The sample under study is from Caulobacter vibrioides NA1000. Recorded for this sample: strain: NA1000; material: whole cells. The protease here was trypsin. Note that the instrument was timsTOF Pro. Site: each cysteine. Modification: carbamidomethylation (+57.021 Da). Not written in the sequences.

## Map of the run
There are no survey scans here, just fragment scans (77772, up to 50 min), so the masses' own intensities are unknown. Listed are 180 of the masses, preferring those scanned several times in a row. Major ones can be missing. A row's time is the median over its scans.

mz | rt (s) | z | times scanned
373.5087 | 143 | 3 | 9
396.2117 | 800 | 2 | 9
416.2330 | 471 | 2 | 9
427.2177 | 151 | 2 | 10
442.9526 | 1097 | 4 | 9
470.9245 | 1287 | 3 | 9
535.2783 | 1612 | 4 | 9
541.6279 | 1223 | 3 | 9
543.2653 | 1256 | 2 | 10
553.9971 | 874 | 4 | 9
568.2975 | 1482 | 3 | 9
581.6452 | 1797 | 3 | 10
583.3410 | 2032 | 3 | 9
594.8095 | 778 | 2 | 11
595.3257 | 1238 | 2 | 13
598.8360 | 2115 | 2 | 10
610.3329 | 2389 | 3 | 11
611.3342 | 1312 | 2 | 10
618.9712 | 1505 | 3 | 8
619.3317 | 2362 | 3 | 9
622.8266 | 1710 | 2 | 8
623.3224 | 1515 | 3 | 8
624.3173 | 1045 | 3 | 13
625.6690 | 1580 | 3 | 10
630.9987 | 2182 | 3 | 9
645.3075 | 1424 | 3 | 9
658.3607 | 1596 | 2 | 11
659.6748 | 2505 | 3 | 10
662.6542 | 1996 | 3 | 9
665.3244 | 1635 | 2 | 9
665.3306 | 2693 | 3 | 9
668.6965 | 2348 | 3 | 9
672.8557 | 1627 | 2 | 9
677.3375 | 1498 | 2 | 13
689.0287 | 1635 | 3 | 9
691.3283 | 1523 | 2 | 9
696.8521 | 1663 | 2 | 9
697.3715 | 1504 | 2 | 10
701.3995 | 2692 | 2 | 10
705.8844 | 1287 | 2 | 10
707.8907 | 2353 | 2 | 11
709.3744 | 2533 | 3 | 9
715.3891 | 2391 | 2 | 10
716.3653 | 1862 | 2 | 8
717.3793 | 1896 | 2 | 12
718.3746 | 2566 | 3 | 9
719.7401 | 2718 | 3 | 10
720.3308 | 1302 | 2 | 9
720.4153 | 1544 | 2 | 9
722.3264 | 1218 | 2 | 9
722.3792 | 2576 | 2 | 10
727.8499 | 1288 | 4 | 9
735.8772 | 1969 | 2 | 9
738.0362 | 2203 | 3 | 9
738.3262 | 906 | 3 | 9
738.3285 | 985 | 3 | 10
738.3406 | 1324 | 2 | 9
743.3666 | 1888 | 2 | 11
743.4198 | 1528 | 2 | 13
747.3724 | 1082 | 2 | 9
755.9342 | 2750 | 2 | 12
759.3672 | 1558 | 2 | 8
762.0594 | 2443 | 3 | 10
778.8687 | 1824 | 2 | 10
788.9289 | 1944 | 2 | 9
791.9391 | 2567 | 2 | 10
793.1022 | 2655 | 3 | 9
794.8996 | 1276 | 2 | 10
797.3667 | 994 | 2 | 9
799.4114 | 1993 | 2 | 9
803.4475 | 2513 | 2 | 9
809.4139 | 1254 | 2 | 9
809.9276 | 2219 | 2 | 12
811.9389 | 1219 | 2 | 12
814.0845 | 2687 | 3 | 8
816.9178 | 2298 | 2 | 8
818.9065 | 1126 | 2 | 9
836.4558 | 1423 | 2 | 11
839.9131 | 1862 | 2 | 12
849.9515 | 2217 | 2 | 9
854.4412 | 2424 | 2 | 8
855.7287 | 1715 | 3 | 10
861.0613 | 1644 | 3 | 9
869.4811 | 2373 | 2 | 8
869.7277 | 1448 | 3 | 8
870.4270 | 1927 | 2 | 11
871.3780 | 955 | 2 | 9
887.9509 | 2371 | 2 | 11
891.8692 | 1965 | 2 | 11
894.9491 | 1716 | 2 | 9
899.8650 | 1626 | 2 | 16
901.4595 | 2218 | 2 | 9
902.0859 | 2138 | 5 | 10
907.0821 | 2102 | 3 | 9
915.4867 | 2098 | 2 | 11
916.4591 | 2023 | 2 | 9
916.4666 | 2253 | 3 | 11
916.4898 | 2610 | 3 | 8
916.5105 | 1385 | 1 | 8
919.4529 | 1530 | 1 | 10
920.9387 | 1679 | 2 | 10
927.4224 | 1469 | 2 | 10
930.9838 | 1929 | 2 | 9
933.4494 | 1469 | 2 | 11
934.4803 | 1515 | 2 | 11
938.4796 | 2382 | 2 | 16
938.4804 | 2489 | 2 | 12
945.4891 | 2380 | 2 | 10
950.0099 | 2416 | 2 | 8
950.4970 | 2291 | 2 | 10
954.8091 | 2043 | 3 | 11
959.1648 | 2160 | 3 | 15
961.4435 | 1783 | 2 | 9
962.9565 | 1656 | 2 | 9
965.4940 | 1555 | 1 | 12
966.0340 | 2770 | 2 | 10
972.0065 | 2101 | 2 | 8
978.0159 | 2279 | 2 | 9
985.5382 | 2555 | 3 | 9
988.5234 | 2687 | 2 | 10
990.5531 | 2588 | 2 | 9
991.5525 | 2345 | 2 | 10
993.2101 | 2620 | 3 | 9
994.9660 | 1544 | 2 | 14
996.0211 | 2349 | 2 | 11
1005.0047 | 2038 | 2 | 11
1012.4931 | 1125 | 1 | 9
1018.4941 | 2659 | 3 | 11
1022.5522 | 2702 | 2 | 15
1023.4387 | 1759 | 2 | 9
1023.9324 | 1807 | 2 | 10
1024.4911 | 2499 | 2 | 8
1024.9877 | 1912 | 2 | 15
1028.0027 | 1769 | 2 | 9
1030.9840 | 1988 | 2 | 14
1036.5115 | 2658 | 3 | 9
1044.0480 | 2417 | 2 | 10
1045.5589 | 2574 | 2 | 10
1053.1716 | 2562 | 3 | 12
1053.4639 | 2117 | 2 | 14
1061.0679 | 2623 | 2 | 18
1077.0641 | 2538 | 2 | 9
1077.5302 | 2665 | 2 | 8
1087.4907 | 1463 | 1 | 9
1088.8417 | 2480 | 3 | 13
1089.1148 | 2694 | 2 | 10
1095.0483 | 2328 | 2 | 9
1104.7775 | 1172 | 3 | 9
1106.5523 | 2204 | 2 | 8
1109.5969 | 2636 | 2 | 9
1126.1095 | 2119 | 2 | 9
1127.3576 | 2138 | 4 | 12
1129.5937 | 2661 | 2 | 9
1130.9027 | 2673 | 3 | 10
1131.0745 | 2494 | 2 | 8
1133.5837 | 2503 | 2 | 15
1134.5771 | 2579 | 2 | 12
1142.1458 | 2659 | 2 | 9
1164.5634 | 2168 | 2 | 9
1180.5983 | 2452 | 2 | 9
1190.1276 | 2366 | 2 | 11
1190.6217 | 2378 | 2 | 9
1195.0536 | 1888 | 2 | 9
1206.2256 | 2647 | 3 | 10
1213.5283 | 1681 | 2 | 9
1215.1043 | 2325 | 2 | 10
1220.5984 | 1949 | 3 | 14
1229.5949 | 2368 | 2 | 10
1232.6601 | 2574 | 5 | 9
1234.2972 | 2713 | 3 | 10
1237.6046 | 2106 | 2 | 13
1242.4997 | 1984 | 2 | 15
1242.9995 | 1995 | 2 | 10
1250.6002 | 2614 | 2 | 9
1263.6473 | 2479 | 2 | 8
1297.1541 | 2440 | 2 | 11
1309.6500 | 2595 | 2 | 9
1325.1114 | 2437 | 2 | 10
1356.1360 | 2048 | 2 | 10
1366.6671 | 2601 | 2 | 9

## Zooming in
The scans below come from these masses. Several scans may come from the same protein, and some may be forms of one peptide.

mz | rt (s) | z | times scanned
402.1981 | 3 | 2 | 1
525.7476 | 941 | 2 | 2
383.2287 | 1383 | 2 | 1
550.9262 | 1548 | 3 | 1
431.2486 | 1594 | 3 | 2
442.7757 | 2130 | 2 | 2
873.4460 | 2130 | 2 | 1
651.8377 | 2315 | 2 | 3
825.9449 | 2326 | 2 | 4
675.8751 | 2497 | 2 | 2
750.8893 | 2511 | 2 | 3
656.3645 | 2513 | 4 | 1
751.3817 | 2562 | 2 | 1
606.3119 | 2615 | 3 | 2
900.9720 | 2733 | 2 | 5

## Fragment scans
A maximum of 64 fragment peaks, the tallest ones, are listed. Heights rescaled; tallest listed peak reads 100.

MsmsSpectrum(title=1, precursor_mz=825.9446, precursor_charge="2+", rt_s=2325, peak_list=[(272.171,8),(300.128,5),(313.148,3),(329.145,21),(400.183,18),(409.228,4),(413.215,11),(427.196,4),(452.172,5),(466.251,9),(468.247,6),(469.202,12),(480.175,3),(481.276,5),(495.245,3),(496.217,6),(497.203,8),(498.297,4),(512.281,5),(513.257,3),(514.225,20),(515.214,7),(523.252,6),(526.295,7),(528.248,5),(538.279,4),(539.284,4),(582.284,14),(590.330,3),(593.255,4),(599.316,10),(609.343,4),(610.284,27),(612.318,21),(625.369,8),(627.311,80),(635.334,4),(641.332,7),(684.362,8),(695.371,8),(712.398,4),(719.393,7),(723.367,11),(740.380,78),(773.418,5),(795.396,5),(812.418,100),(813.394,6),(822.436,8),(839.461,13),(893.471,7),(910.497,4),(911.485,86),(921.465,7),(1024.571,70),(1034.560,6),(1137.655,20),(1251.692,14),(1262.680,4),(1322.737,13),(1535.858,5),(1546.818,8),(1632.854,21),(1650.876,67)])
Peaks accounted for:
272.171 → y2 +PR
409.228 → y3 +H
466.251 → y4 +G
684.362 → y6 +AF
812.418 → y8 +AG
911.485 → y9 +V
1024.571 → y10 +L
1137.655 → y11 +L
1251.692 → y12 +N
1322.737 → y13 +A
1535.858 → y15 +VN
329.145 → b3 +DVN
400.183 → b4 +A
514.225 → b5 +N
627.311 → b6 +L
839.461 → b8 +LV
910.497 → b9 +A
795.396 → y8-NH3
496.217 → b5-H2O
497.203 → b5-NH3
610.284 → b6-NH3
723.367 → b7-NH3
822.436 → b8-NH3
893.471 → b9-NH3
599.316 → a6
1650.876 → parent
300.128 → internal-NAN
413.215 → internal-NANL
Best candidate: DVNANLLVAGAFGHPR
Est. probability: 0.99
Other candidates: none found
Source protein: Universal stress protein family (CCNA_01519, A0A0H3C898)

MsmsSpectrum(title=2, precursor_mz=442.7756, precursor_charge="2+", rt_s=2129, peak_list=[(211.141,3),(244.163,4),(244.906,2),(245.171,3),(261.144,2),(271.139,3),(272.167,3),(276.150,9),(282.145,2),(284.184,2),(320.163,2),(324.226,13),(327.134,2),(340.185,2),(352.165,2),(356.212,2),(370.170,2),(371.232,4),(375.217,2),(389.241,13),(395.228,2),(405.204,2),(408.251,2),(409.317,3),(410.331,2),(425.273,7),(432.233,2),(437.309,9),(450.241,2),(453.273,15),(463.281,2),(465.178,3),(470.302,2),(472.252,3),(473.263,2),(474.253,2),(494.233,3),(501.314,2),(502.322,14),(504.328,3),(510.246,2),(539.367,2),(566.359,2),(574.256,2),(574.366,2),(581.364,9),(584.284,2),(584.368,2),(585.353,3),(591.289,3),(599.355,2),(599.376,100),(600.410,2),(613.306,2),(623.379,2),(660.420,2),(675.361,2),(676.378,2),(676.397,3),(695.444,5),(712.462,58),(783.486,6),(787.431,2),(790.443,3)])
Peaks accounted for:
276.150 → y2 +EK
389.241 → y3 +L
502.322 → y4 +L
599.376 → y5 +P
712.462 → y6 +L
783.486 → y7 +A
371.232 → y3-H2O
581.364 → y5-H2O
695.444 → y6-NH3
324.226 → internal-LPL
437.309 → internal-LPLL
453.273 → internal-PLLE
Best candidate: TALPLLEK
Est. probability: 0.99
Other candidates: none found
Source protein: Universal stress protein family (CCNA_01519, A0A0H3C898)

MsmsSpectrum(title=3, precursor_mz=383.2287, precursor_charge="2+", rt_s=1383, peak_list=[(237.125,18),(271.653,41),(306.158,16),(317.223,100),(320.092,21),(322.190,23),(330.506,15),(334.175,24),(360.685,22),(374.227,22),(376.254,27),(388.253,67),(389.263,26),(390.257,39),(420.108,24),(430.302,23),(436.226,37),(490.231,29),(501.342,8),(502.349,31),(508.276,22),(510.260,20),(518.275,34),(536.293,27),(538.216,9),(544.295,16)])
Peaks accounted for:
317.223 → y3 +VAK
388.253 → y4 +A
501.342 → y5 +L
237.125 → a2
374.227 → parent-H2O++
Best candidate: TYLAVAK
Est. probability: 0.95
Other candidates: none found
Source protein: Organic solvent resistance transport system Ttg2C protein (CCNA_03808, A0A0H3CE51)

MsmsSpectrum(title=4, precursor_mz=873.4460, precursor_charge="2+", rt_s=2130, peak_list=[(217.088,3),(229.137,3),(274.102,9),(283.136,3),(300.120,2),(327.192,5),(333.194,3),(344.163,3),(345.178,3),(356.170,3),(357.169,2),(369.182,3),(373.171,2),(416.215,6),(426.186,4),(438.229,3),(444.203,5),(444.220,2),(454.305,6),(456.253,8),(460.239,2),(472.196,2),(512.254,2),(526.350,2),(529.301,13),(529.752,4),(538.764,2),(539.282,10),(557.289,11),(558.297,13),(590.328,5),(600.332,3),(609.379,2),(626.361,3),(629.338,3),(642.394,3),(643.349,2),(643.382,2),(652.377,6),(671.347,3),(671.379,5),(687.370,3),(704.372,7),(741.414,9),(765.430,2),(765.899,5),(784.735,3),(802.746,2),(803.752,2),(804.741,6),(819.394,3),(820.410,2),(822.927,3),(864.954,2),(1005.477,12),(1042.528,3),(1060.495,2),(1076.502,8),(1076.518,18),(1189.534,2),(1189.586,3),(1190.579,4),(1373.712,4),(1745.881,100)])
Peaks accounted for:
333.194 → y3 +ASR
590.328 → y5 +KE
704.372 → y7 +GG
819.394 → y8 +D
1005.477 → y9 +W
1076.518 → y10 +A
538.764 → y10++
1189.586 → y11 +I
1373.712 → y13 +AL
687.370 → y13++
822.927 → y16++ +DGV
274.102 → b3 +TDG
373.171 → b4 +V
444.203 → b5 +A
557.289 → b6 +L
741.414 → b8 +IA
1042.528 → b10 +WD
444.220 → y4-H2O
629.338 → y6-H2O
529.752 → y10-H2O++
539.282 → b6-H2O
652.377 → b7-H2O
345.178 → a4
416.215 → a5
529.301 → a6
1745.881 → parent
Best candidate: TDGVALIAWDGGKEASR
Est. probability: 0.99
Other candidates: none found
Source protein: Universal stress protein family (CCNA_01519, A0A0H3C898)

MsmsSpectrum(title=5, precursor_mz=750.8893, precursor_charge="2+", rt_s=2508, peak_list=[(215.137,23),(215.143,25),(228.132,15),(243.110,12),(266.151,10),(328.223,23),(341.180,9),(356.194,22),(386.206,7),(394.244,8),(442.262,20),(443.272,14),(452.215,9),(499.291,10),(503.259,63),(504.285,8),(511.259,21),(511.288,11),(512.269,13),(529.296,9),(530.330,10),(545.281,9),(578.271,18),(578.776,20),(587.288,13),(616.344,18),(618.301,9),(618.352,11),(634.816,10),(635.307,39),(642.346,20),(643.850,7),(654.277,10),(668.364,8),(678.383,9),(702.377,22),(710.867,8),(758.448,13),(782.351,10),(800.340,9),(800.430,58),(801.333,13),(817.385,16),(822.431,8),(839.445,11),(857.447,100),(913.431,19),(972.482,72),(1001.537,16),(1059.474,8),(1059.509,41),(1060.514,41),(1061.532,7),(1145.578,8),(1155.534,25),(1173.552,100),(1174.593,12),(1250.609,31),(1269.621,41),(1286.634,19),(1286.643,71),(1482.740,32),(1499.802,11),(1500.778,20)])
Peaks accounted for:
243.110 → y2 +SH
356.194 → y3 +L
503.259 → y4 +F
616.344 → y5 +L
800.430 → y7 +PS
857.447 → y8 +G
972.482 → y9 +D
1059.509 → y10 +S
1173.552 → y11 +N
587.288 → y11++
1286.634 → y12 +L
215.137 → b2 +TL
328.223 → b3 +L
442.262 → b4 +N
529.296 → b5 +S
1145.578 → b11
839.445 → y8-H2O
1155.534 → y11-H2O
578.271 → y11-H2O++
578.776 → y11-NH3++
1269.621 → y12-NH3
634.816 → y12-H2O++
635.307 → y12-NH3++
511.288 → b5-H2O
512.269 → b5-NH3
228.132 → internal-LN
1060.514 → y10 13C
Best candidate: TLLNSDGPSLFLSH
Est. probability: 0.99
Other candidates: none found
Source protein: Universal stress protein family (CCNA_01519, A0A0H3C898)

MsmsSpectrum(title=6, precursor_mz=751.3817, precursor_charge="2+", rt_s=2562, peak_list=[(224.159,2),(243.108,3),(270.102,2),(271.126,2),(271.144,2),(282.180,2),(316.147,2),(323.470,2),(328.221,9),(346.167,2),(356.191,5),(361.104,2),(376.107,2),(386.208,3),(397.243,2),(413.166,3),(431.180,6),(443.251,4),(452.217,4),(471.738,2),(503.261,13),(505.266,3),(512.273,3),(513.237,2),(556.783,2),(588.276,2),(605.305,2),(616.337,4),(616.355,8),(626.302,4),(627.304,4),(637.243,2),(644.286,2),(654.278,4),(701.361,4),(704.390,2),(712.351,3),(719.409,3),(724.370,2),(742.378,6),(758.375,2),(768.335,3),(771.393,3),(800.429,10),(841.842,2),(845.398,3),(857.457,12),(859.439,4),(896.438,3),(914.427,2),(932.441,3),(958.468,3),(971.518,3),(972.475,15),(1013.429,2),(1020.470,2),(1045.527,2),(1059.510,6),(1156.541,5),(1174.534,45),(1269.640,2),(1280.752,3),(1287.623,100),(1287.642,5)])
Against scan 5, the neutral mass is about 0.98 Da heavier. Recurring here: that scan's y2, y3, y4, y5, y7, y8, y9 and y10. Moved by the same mass: that scan's b4 to 443.251, y11 to 1174.534, y12 to 1287.623.
Peaks accounted for:
243.108 → y2 +SH
356.191 → y3 +L
503.261 → y4 +F
616.337 → y5 +L
800.429 → y7 +PS
857.457 → y8 +G
972.475 → y9 +D
1059.510 → y10 +S
1174.534 → y11 +N(deam)
1287.623 → y12 +L
328.221 → b3 +TLL
443.251 → b4 +N(deam)
1156.541 → y11-H2O
512.273 → b5-H2O
627.304 → b6-H2O
742.378 → parent-H2O++
316.147 → internal-LN(deam)S
Best candidate: TLLN(deam)SDGPSLFLSH
Est. probability: 0.99
Other candidates: none found
Source protein: Universal stress protein family (CCNA_01519, A0A0H3C898)

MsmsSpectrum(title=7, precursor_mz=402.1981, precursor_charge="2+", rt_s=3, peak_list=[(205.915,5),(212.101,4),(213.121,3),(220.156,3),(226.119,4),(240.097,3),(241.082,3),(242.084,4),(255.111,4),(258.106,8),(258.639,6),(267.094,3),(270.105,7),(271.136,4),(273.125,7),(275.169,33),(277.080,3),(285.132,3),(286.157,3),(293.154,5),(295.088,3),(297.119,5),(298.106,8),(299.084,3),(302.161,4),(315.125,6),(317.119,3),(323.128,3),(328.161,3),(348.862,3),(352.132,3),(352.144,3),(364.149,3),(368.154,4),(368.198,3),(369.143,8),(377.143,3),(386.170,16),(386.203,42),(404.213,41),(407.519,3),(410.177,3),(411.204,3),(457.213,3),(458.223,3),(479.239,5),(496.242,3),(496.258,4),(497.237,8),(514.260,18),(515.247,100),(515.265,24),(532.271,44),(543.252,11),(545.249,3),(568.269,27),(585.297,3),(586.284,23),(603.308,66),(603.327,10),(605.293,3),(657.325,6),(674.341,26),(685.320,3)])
Peaks accounted for:
275.169 → y3 +GAK
404.213 → y4 +E
532.271 → y5 +Q
603.308 → y6 +A
302.161 → y6++
674.341 → y7 +A
386.203 → y4-H2O
514.260 → y5-H2O
515.247 → y5-NH3
585.297 → y6-H2O
586.284 → y6-NH3
293.154 → y6-H2O++
657.325 → y7-NH3
240.097 → internal-QE-H2O
258.106 → internal-QE
Best candidate: EAAQEGAK
Est. probability: 0.98
Other candidates: none found
Source protein: Universal stress protein family (CCNA_01519, A0A0H3C898)

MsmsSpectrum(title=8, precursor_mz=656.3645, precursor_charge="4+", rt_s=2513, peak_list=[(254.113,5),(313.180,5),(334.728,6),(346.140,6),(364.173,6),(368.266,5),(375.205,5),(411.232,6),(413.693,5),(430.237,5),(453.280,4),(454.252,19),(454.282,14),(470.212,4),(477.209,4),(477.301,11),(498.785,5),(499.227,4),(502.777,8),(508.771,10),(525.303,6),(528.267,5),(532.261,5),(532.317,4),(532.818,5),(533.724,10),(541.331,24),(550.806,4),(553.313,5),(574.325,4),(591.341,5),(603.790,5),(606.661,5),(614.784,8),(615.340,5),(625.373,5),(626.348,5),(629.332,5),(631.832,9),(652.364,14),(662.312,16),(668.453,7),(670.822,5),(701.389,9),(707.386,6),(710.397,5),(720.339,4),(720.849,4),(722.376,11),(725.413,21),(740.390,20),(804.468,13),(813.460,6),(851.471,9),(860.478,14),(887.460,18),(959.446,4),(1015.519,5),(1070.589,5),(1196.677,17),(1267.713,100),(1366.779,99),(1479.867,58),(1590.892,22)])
Peaks accounted for:
668.453 → y6
334.728 → y6++
541.331 → y9++ +EQR
1196.677 → y10 +D
1267.713 → y11 +A
1366.779 → y12 +V
1479.867 → y13 +L
804.468 → y14++ +Q
453.280 → b5
740.390 → b8 +AES
887.460 → b9 +F
1015.519 → b10 +Q
722.376 → b20+++
532.317 → y9-H2O++
532.818 → y9-NH3++
1590.892 → y14-NH3
Best candidate: GKGPLAESFQQLVADEQRPILVAR
Est. probability: 0.90
Other candidates: none found
Source protein: Universal stress protein family (CCNA_01519, A0A0H3C898)

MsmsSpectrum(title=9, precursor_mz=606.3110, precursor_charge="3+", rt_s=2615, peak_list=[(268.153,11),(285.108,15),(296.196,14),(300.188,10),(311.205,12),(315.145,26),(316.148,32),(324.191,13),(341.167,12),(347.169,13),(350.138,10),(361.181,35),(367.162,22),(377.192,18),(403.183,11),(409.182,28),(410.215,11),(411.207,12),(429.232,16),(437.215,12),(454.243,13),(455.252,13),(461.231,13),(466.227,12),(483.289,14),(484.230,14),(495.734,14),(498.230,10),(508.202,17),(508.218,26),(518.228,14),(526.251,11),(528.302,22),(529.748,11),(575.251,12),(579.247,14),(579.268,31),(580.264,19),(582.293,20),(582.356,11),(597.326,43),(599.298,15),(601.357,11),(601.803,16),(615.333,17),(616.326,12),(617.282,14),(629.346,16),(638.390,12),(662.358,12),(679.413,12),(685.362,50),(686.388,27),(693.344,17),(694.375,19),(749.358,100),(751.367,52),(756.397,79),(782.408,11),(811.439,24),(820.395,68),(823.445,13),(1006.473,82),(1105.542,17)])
Peaks accounted for:
361.181 → y3 +EGR
508.218 → y4 +M(ox)
579.247 → y5 +A
749.358 → y7 +GL
820.395 → y8 +A
1006.473 → y9 +W
1105.542 → y10 +V
601.803 → y11++ +P
300.188 → b3 +VIS
528.302 → b5 +LD
615.333 → b6 +S
685.362 → y7-CH4SO
756.397 → y8-CH4SO
597.326 → b6-H2O
694.375 → b7-H2O
315.145 → internal-WAG
316.148 → internal-SLD
403.183 → internal-SLDS
429.232 → internal-ISLD
454.243 → internal-PVWA
Best candidate: VISLDSPVWAGLAM(ox)EGR
Est. probability: 0.99
Other candidates: none found
Source protein: Universal stress protein family (CCNA_01519, A0A0H3C898)

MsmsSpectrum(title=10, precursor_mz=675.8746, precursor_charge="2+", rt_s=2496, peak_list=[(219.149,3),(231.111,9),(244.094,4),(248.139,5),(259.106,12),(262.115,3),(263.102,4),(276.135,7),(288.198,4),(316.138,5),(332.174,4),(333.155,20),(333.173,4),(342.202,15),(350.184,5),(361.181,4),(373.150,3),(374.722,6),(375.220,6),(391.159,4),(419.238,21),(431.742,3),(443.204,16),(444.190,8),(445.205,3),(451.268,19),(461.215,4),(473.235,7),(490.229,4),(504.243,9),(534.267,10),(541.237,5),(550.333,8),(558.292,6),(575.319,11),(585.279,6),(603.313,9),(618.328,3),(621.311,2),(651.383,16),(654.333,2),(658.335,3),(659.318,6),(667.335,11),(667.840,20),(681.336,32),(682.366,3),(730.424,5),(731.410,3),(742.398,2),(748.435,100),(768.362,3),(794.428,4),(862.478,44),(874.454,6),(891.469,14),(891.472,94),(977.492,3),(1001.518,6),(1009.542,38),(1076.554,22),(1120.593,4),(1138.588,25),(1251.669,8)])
Peaks accounted for:
451.268 → y3 +YIR
550.333 → y4 +V
651.383 → y5 +T
748.435 → y6 +P
374.722 → y6++
862.478 → y7 +N
431.742 → y7++
1009.542 → y8 +F
1138.588 → y9 +E
1251.669 → y10 +L
342.202 → b3 +VLE
603.313 → b5 +FN
730.424 → y6-H2O
731.410 → y6-NH3
575.319 → a5
373.150 → internal-EFN-H2O
391.159 → internal-EFN
504.243 → internal-LEFN
Best candidate: VLEFNPTVYIR
Est. probability: 0.99
Other candidates: none found
Source protein: Organic solvent resistance transport system permease (CCNA_03809, A0A0H3CEF2)
Probable co-eluting peptide: QFGQPIFDFPR (2+, m/z 676.34): b2 276.135, b3 333.155, y3 419.238, b4 461.215, y4 534.267, y5 681.336, y7 891.472, y9 1076.554

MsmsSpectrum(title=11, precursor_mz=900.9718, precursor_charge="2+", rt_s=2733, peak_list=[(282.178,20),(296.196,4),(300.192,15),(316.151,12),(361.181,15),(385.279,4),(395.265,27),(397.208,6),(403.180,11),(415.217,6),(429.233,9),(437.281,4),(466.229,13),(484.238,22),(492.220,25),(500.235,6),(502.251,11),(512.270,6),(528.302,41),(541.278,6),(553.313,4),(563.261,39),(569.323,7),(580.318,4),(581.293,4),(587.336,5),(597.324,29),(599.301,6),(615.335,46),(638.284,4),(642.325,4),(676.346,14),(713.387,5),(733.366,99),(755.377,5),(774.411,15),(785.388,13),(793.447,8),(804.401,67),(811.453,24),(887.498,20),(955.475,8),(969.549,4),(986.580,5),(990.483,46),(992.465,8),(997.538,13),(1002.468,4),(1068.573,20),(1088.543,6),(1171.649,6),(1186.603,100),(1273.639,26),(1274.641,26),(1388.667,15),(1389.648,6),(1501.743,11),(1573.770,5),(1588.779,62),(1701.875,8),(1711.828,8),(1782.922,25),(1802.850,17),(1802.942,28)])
Against scan 9, this peptide measures about 15.98 Da lighter. Recurring here: that scan's b3, b5, b6 and y3. Moved by the same mass: scan 9's y5 to 563.261, y7 to 733.366, y8 to 804.401, y9 to 990.483.
Peaks accounted for:
361.181 → y3 +EGR
492.220 → y4 +M
563.261 → y5 +A
676.346 → y6 +L
733.366 → y7 +G
804.401 → y8 +A
990.483 → y9 +W
1186.603 → y11 +PV
1273.639 → y12 +S
1388.667 → y13 +D
1501.743 → y14 +L
1588.779 → y15 +S
1701.875 → y16 +I
300.192 → b3 +VIS
528.302 → b5 +LD
615.335 → b6 +S
811.453 → b8 +PV
997.538 → b9 +W
1068.573 → b10 +A
282.178 → b3-H2O
395.265 → b4-H2O
597.324 → b6-H2O
793.447 → b8-H2O
587.336 → a6
316.151 → internal-SLD
403.180 → internal-SLDS
429.233 → internal-ISLD
1274.641 → y12 13C
Best candidate: VISLDSPVWAGLAMEGR
Est. probability: 0.99
Other candidates: none found
Source protein: Universal stress protein family (CCNA_01519, A0A0H3C898)

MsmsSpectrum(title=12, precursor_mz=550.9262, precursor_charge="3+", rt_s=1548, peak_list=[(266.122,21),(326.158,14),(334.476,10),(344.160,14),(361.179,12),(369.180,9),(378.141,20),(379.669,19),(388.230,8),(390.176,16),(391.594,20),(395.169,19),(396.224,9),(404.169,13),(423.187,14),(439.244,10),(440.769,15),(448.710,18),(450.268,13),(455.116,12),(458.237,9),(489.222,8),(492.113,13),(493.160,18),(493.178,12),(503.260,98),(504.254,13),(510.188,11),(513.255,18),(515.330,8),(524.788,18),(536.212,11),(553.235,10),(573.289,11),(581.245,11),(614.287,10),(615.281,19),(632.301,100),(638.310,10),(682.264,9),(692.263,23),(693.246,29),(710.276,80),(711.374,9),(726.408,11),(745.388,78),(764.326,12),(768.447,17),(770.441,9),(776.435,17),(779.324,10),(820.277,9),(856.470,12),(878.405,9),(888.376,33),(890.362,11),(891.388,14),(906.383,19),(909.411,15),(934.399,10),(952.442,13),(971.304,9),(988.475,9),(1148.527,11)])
Peaks accounted for:
361.179 → y3 +ADR
503.260 → y5 +AA
632.301 → y6 +E
745.388 → y7 +I
266.122 → b2 +QH
395.169 → b3 +E
510.188 → b4 +D
710.276 → b6 +AE
404.169 → b7++ +P
1148.527 → b10 +VIE
344.160 → y3-NH3
614.287 → y6-H2O
615.281 → y6-NH3
378.141 → b3-NH3
692.263 → b6-H2O
693.246 → b6-NH3
888.376 → b8-H2O
Best candidate: QHEDAEPVIEAAADR
Est. probability: 0.99
Other candidates: none found
Source protein: Dihydrofolate synthase/folylpolyglutamate synthase (CCNA_03655, A0A0H3CDY1)

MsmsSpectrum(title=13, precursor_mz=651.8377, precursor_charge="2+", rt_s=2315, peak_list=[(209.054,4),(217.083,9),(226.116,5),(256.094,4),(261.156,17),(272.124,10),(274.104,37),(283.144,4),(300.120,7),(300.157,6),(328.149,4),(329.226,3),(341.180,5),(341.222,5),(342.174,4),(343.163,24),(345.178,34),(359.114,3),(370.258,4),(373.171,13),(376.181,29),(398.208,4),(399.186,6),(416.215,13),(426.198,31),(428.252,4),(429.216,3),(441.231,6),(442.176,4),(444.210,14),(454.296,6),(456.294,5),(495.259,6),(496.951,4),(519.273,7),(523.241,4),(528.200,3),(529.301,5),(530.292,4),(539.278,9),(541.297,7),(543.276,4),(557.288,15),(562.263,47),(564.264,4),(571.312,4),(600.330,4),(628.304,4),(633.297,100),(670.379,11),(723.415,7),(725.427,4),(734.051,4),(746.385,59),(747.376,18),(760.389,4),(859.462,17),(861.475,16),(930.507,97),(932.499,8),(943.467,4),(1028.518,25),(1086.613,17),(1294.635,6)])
Relative to scan 4, this peptide measures about 443.22 Da lighter. Shared peaks include that scan's b3, b4, b5 and b6. Shifted by that mass: scan 4's y7 to 261.156 (y3 here), y8 to 376.181 (y4 here), y9 to 562.263 (y5 here), y10 to 633.297 (y6 here), y11 to 746.385 (y7 here).
Peaks accounted for:
261.156 → y3 +GGK
376.181 → y4 +D
562.263 → y5 +W
633.297 → y6 +A
746.385 → y7 +I
859.462 → y8 +L
930.507 → y9 +A
1086.613 → y11 +GV
217.083 → b2 +TD
274.104 → b3 +G
373.171 → b4 +V
444.210 → b5 +A
557.288 → b6 +L
670.379 → b7 +I
256.094 → b3-H2O
426.198 → b5-H2O
539.278 → b6-H2O
723.415 → b8-H2O
345.178 → a4
416.215 → a5
529.301 → a6
272.124 → internal-DGV
343.163 → internal-DGVA
Best candidate: TDGVALIAWDGGK
Est. probability: 0.99
Other candidates: none found
Source protein: Universal stress protein family (CCNA_01519, A0A0H3C898)

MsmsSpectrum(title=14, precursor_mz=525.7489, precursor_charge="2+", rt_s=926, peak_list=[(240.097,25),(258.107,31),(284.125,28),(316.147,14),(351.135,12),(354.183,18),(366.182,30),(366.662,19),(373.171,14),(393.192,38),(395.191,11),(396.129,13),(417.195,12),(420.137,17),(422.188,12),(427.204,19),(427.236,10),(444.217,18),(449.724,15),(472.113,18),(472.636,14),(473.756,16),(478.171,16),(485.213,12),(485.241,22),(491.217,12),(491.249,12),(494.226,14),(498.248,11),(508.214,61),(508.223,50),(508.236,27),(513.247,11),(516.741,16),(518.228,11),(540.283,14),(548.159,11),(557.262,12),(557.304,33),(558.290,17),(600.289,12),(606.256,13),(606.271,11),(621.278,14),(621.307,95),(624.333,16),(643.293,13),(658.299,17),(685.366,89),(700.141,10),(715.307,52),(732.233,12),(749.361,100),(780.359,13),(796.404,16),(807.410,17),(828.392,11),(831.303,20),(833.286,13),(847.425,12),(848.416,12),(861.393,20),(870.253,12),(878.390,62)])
Peaks accounted for:
393.192 → y3 +AM(ox)R
508.223 → y4 +D
621.307 → y5 +I
749.361 → y6 +Q
878.390 → y7 +E
658.299 → b6
444.217 → y4-CH4SO
557.304 → y5-CH4SO
685.366 → y6-CH4SO
366.182 → y6-H2O++
861.393 → y7-NH3
284.125 → b3-H2O
516.741 → parent-H2O++
Best candidate: ATEQIDAM(ox)R
Est. probability: 0.99
Other candidates: none found
Source protein: Organic solvent resistance transport system permease (CCNA_03809, A0A0H3CEF2)

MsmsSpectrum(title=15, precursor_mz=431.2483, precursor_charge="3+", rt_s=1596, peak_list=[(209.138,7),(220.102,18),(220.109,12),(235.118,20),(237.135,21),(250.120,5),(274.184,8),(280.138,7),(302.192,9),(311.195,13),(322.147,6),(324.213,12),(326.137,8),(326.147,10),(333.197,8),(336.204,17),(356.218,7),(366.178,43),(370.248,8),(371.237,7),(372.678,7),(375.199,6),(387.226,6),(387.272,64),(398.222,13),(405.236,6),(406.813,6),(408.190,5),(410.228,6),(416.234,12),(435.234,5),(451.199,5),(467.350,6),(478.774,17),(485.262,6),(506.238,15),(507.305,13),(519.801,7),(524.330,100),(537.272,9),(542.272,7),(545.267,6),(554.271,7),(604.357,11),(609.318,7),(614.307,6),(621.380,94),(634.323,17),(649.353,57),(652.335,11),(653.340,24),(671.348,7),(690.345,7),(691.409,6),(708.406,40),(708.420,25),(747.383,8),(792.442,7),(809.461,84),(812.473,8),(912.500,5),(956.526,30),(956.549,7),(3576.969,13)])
Peaks accounted for:
274.184 → y2 +VR
387.272 → y3 +L
524.330 → y4 +H
621.380 → y5 +P
311.195 → y5++
708.420 → y6 +S
809.461 → y7 +T
405.236 → y7++
956.526 → y8 +F
478.774 → y8++
398.222 → y10+++ +HV
237.135 → b2 +VH
336.204 → b3 +V
671.348 → b6 +FTS
370.248 → y3-NH3
507.305 → y4-NH3
604.357 → y5-NH3
792.442 → y7-NH3
653.340 → b6-H2O
209.138 → a2
235.118 → internal-PH
435.234 → internal-SPHL
Best candidate: VHVFTSPHLVR
Est. probability: 0.99
Other candidates: none found
Source protein: Dihydrofolate synthase/folylpolyglutamate synthase (CCNA_03655, A0A0H3CDY1)

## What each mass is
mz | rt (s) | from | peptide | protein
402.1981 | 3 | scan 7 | EAAQEGAK | Universal stress protein family (A0A0H3C898)
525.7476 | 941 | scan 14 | ATEQIDAM(ox)R | Organic solvent resistance transport system permease (A0A0H3CEF2)
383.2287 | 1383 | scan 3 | TYLAVAK | Organic solvent resistance transport system Ttg2C protein (A0A0H3CE51)
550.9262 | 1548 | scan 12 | QHEDAEPVIEAAADR | Dihydrofolate synthase/folylpolyglutamate synthase (A0A0H3CDY1)
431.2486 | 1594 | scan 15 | VHVFTSPHLVR | Dihydrofolate synthase/folylpolyglutamate synthase (A0A0H3CDY1)
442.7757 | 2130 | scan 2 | TALPLLEK | Universal stress protein family (A0A0H3C898)
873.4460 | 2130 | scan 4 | TDGVALIAWDGGKEASR | Universal stress protein family (A0A0H3C898)
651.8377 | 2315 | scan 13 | TDGVALIAWDGGK | Universal stress protein family (A0A0H3C898)
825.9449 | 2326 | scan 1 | DVNANLLVAGAFGHPR | Universal stress protein family (A0A0H3C898)
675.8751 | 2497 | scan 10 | VLEFNPTVYIR | Organic solvent resistance transport system permease (A0A0H3CEF2)
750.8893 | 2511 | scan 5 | TLLNSDGPSLFLSH | Universal stress protein family (A0A0H3C898)
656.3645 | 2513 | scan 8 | GKGPLAESFQQLVADEQRPILVAR | Universal stress protein family (A0A0H3C898)
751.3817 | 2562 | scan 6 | TLLN(deam)SDGPSLFLSH | Universal stress protein family (A0A0H3C898)
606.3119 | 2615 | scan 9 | VISLDSPVWAGLAM(ox)EGR | Universal stress protein family (A0A0H3C898)
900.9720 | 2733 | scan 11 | VISLDSPVWAGLAMEGR | Universal stress protein family (A0A0H3C898)

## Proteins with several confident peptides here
- Scans 1, 2, 4, 5, 6, 7, 8, 9, 11 and 13: 8 peptides of Universal stress protein family (CCNA_01519, A0A0H3C898). These scans cover residues 68-75, 91-107, 121-144, 149-165, 169-176, 230-245 and 257-270 of its 270 residues.
- Scans 10 and 14: 2 peptides of Organic solvent resistance transport system permease (CCNA_03809, A0A0H3CEF2). These scans cover residues 134-142 and 186-196 of its 269 residues.
- Scans 12 and 15: 2 peptides of Dihydrofolate synthase/folylpolyglutamate synthase (CCNA_03655, A0A0H3CDY1). These scans cover residues 74-84 and 199-213 of its 437 residues.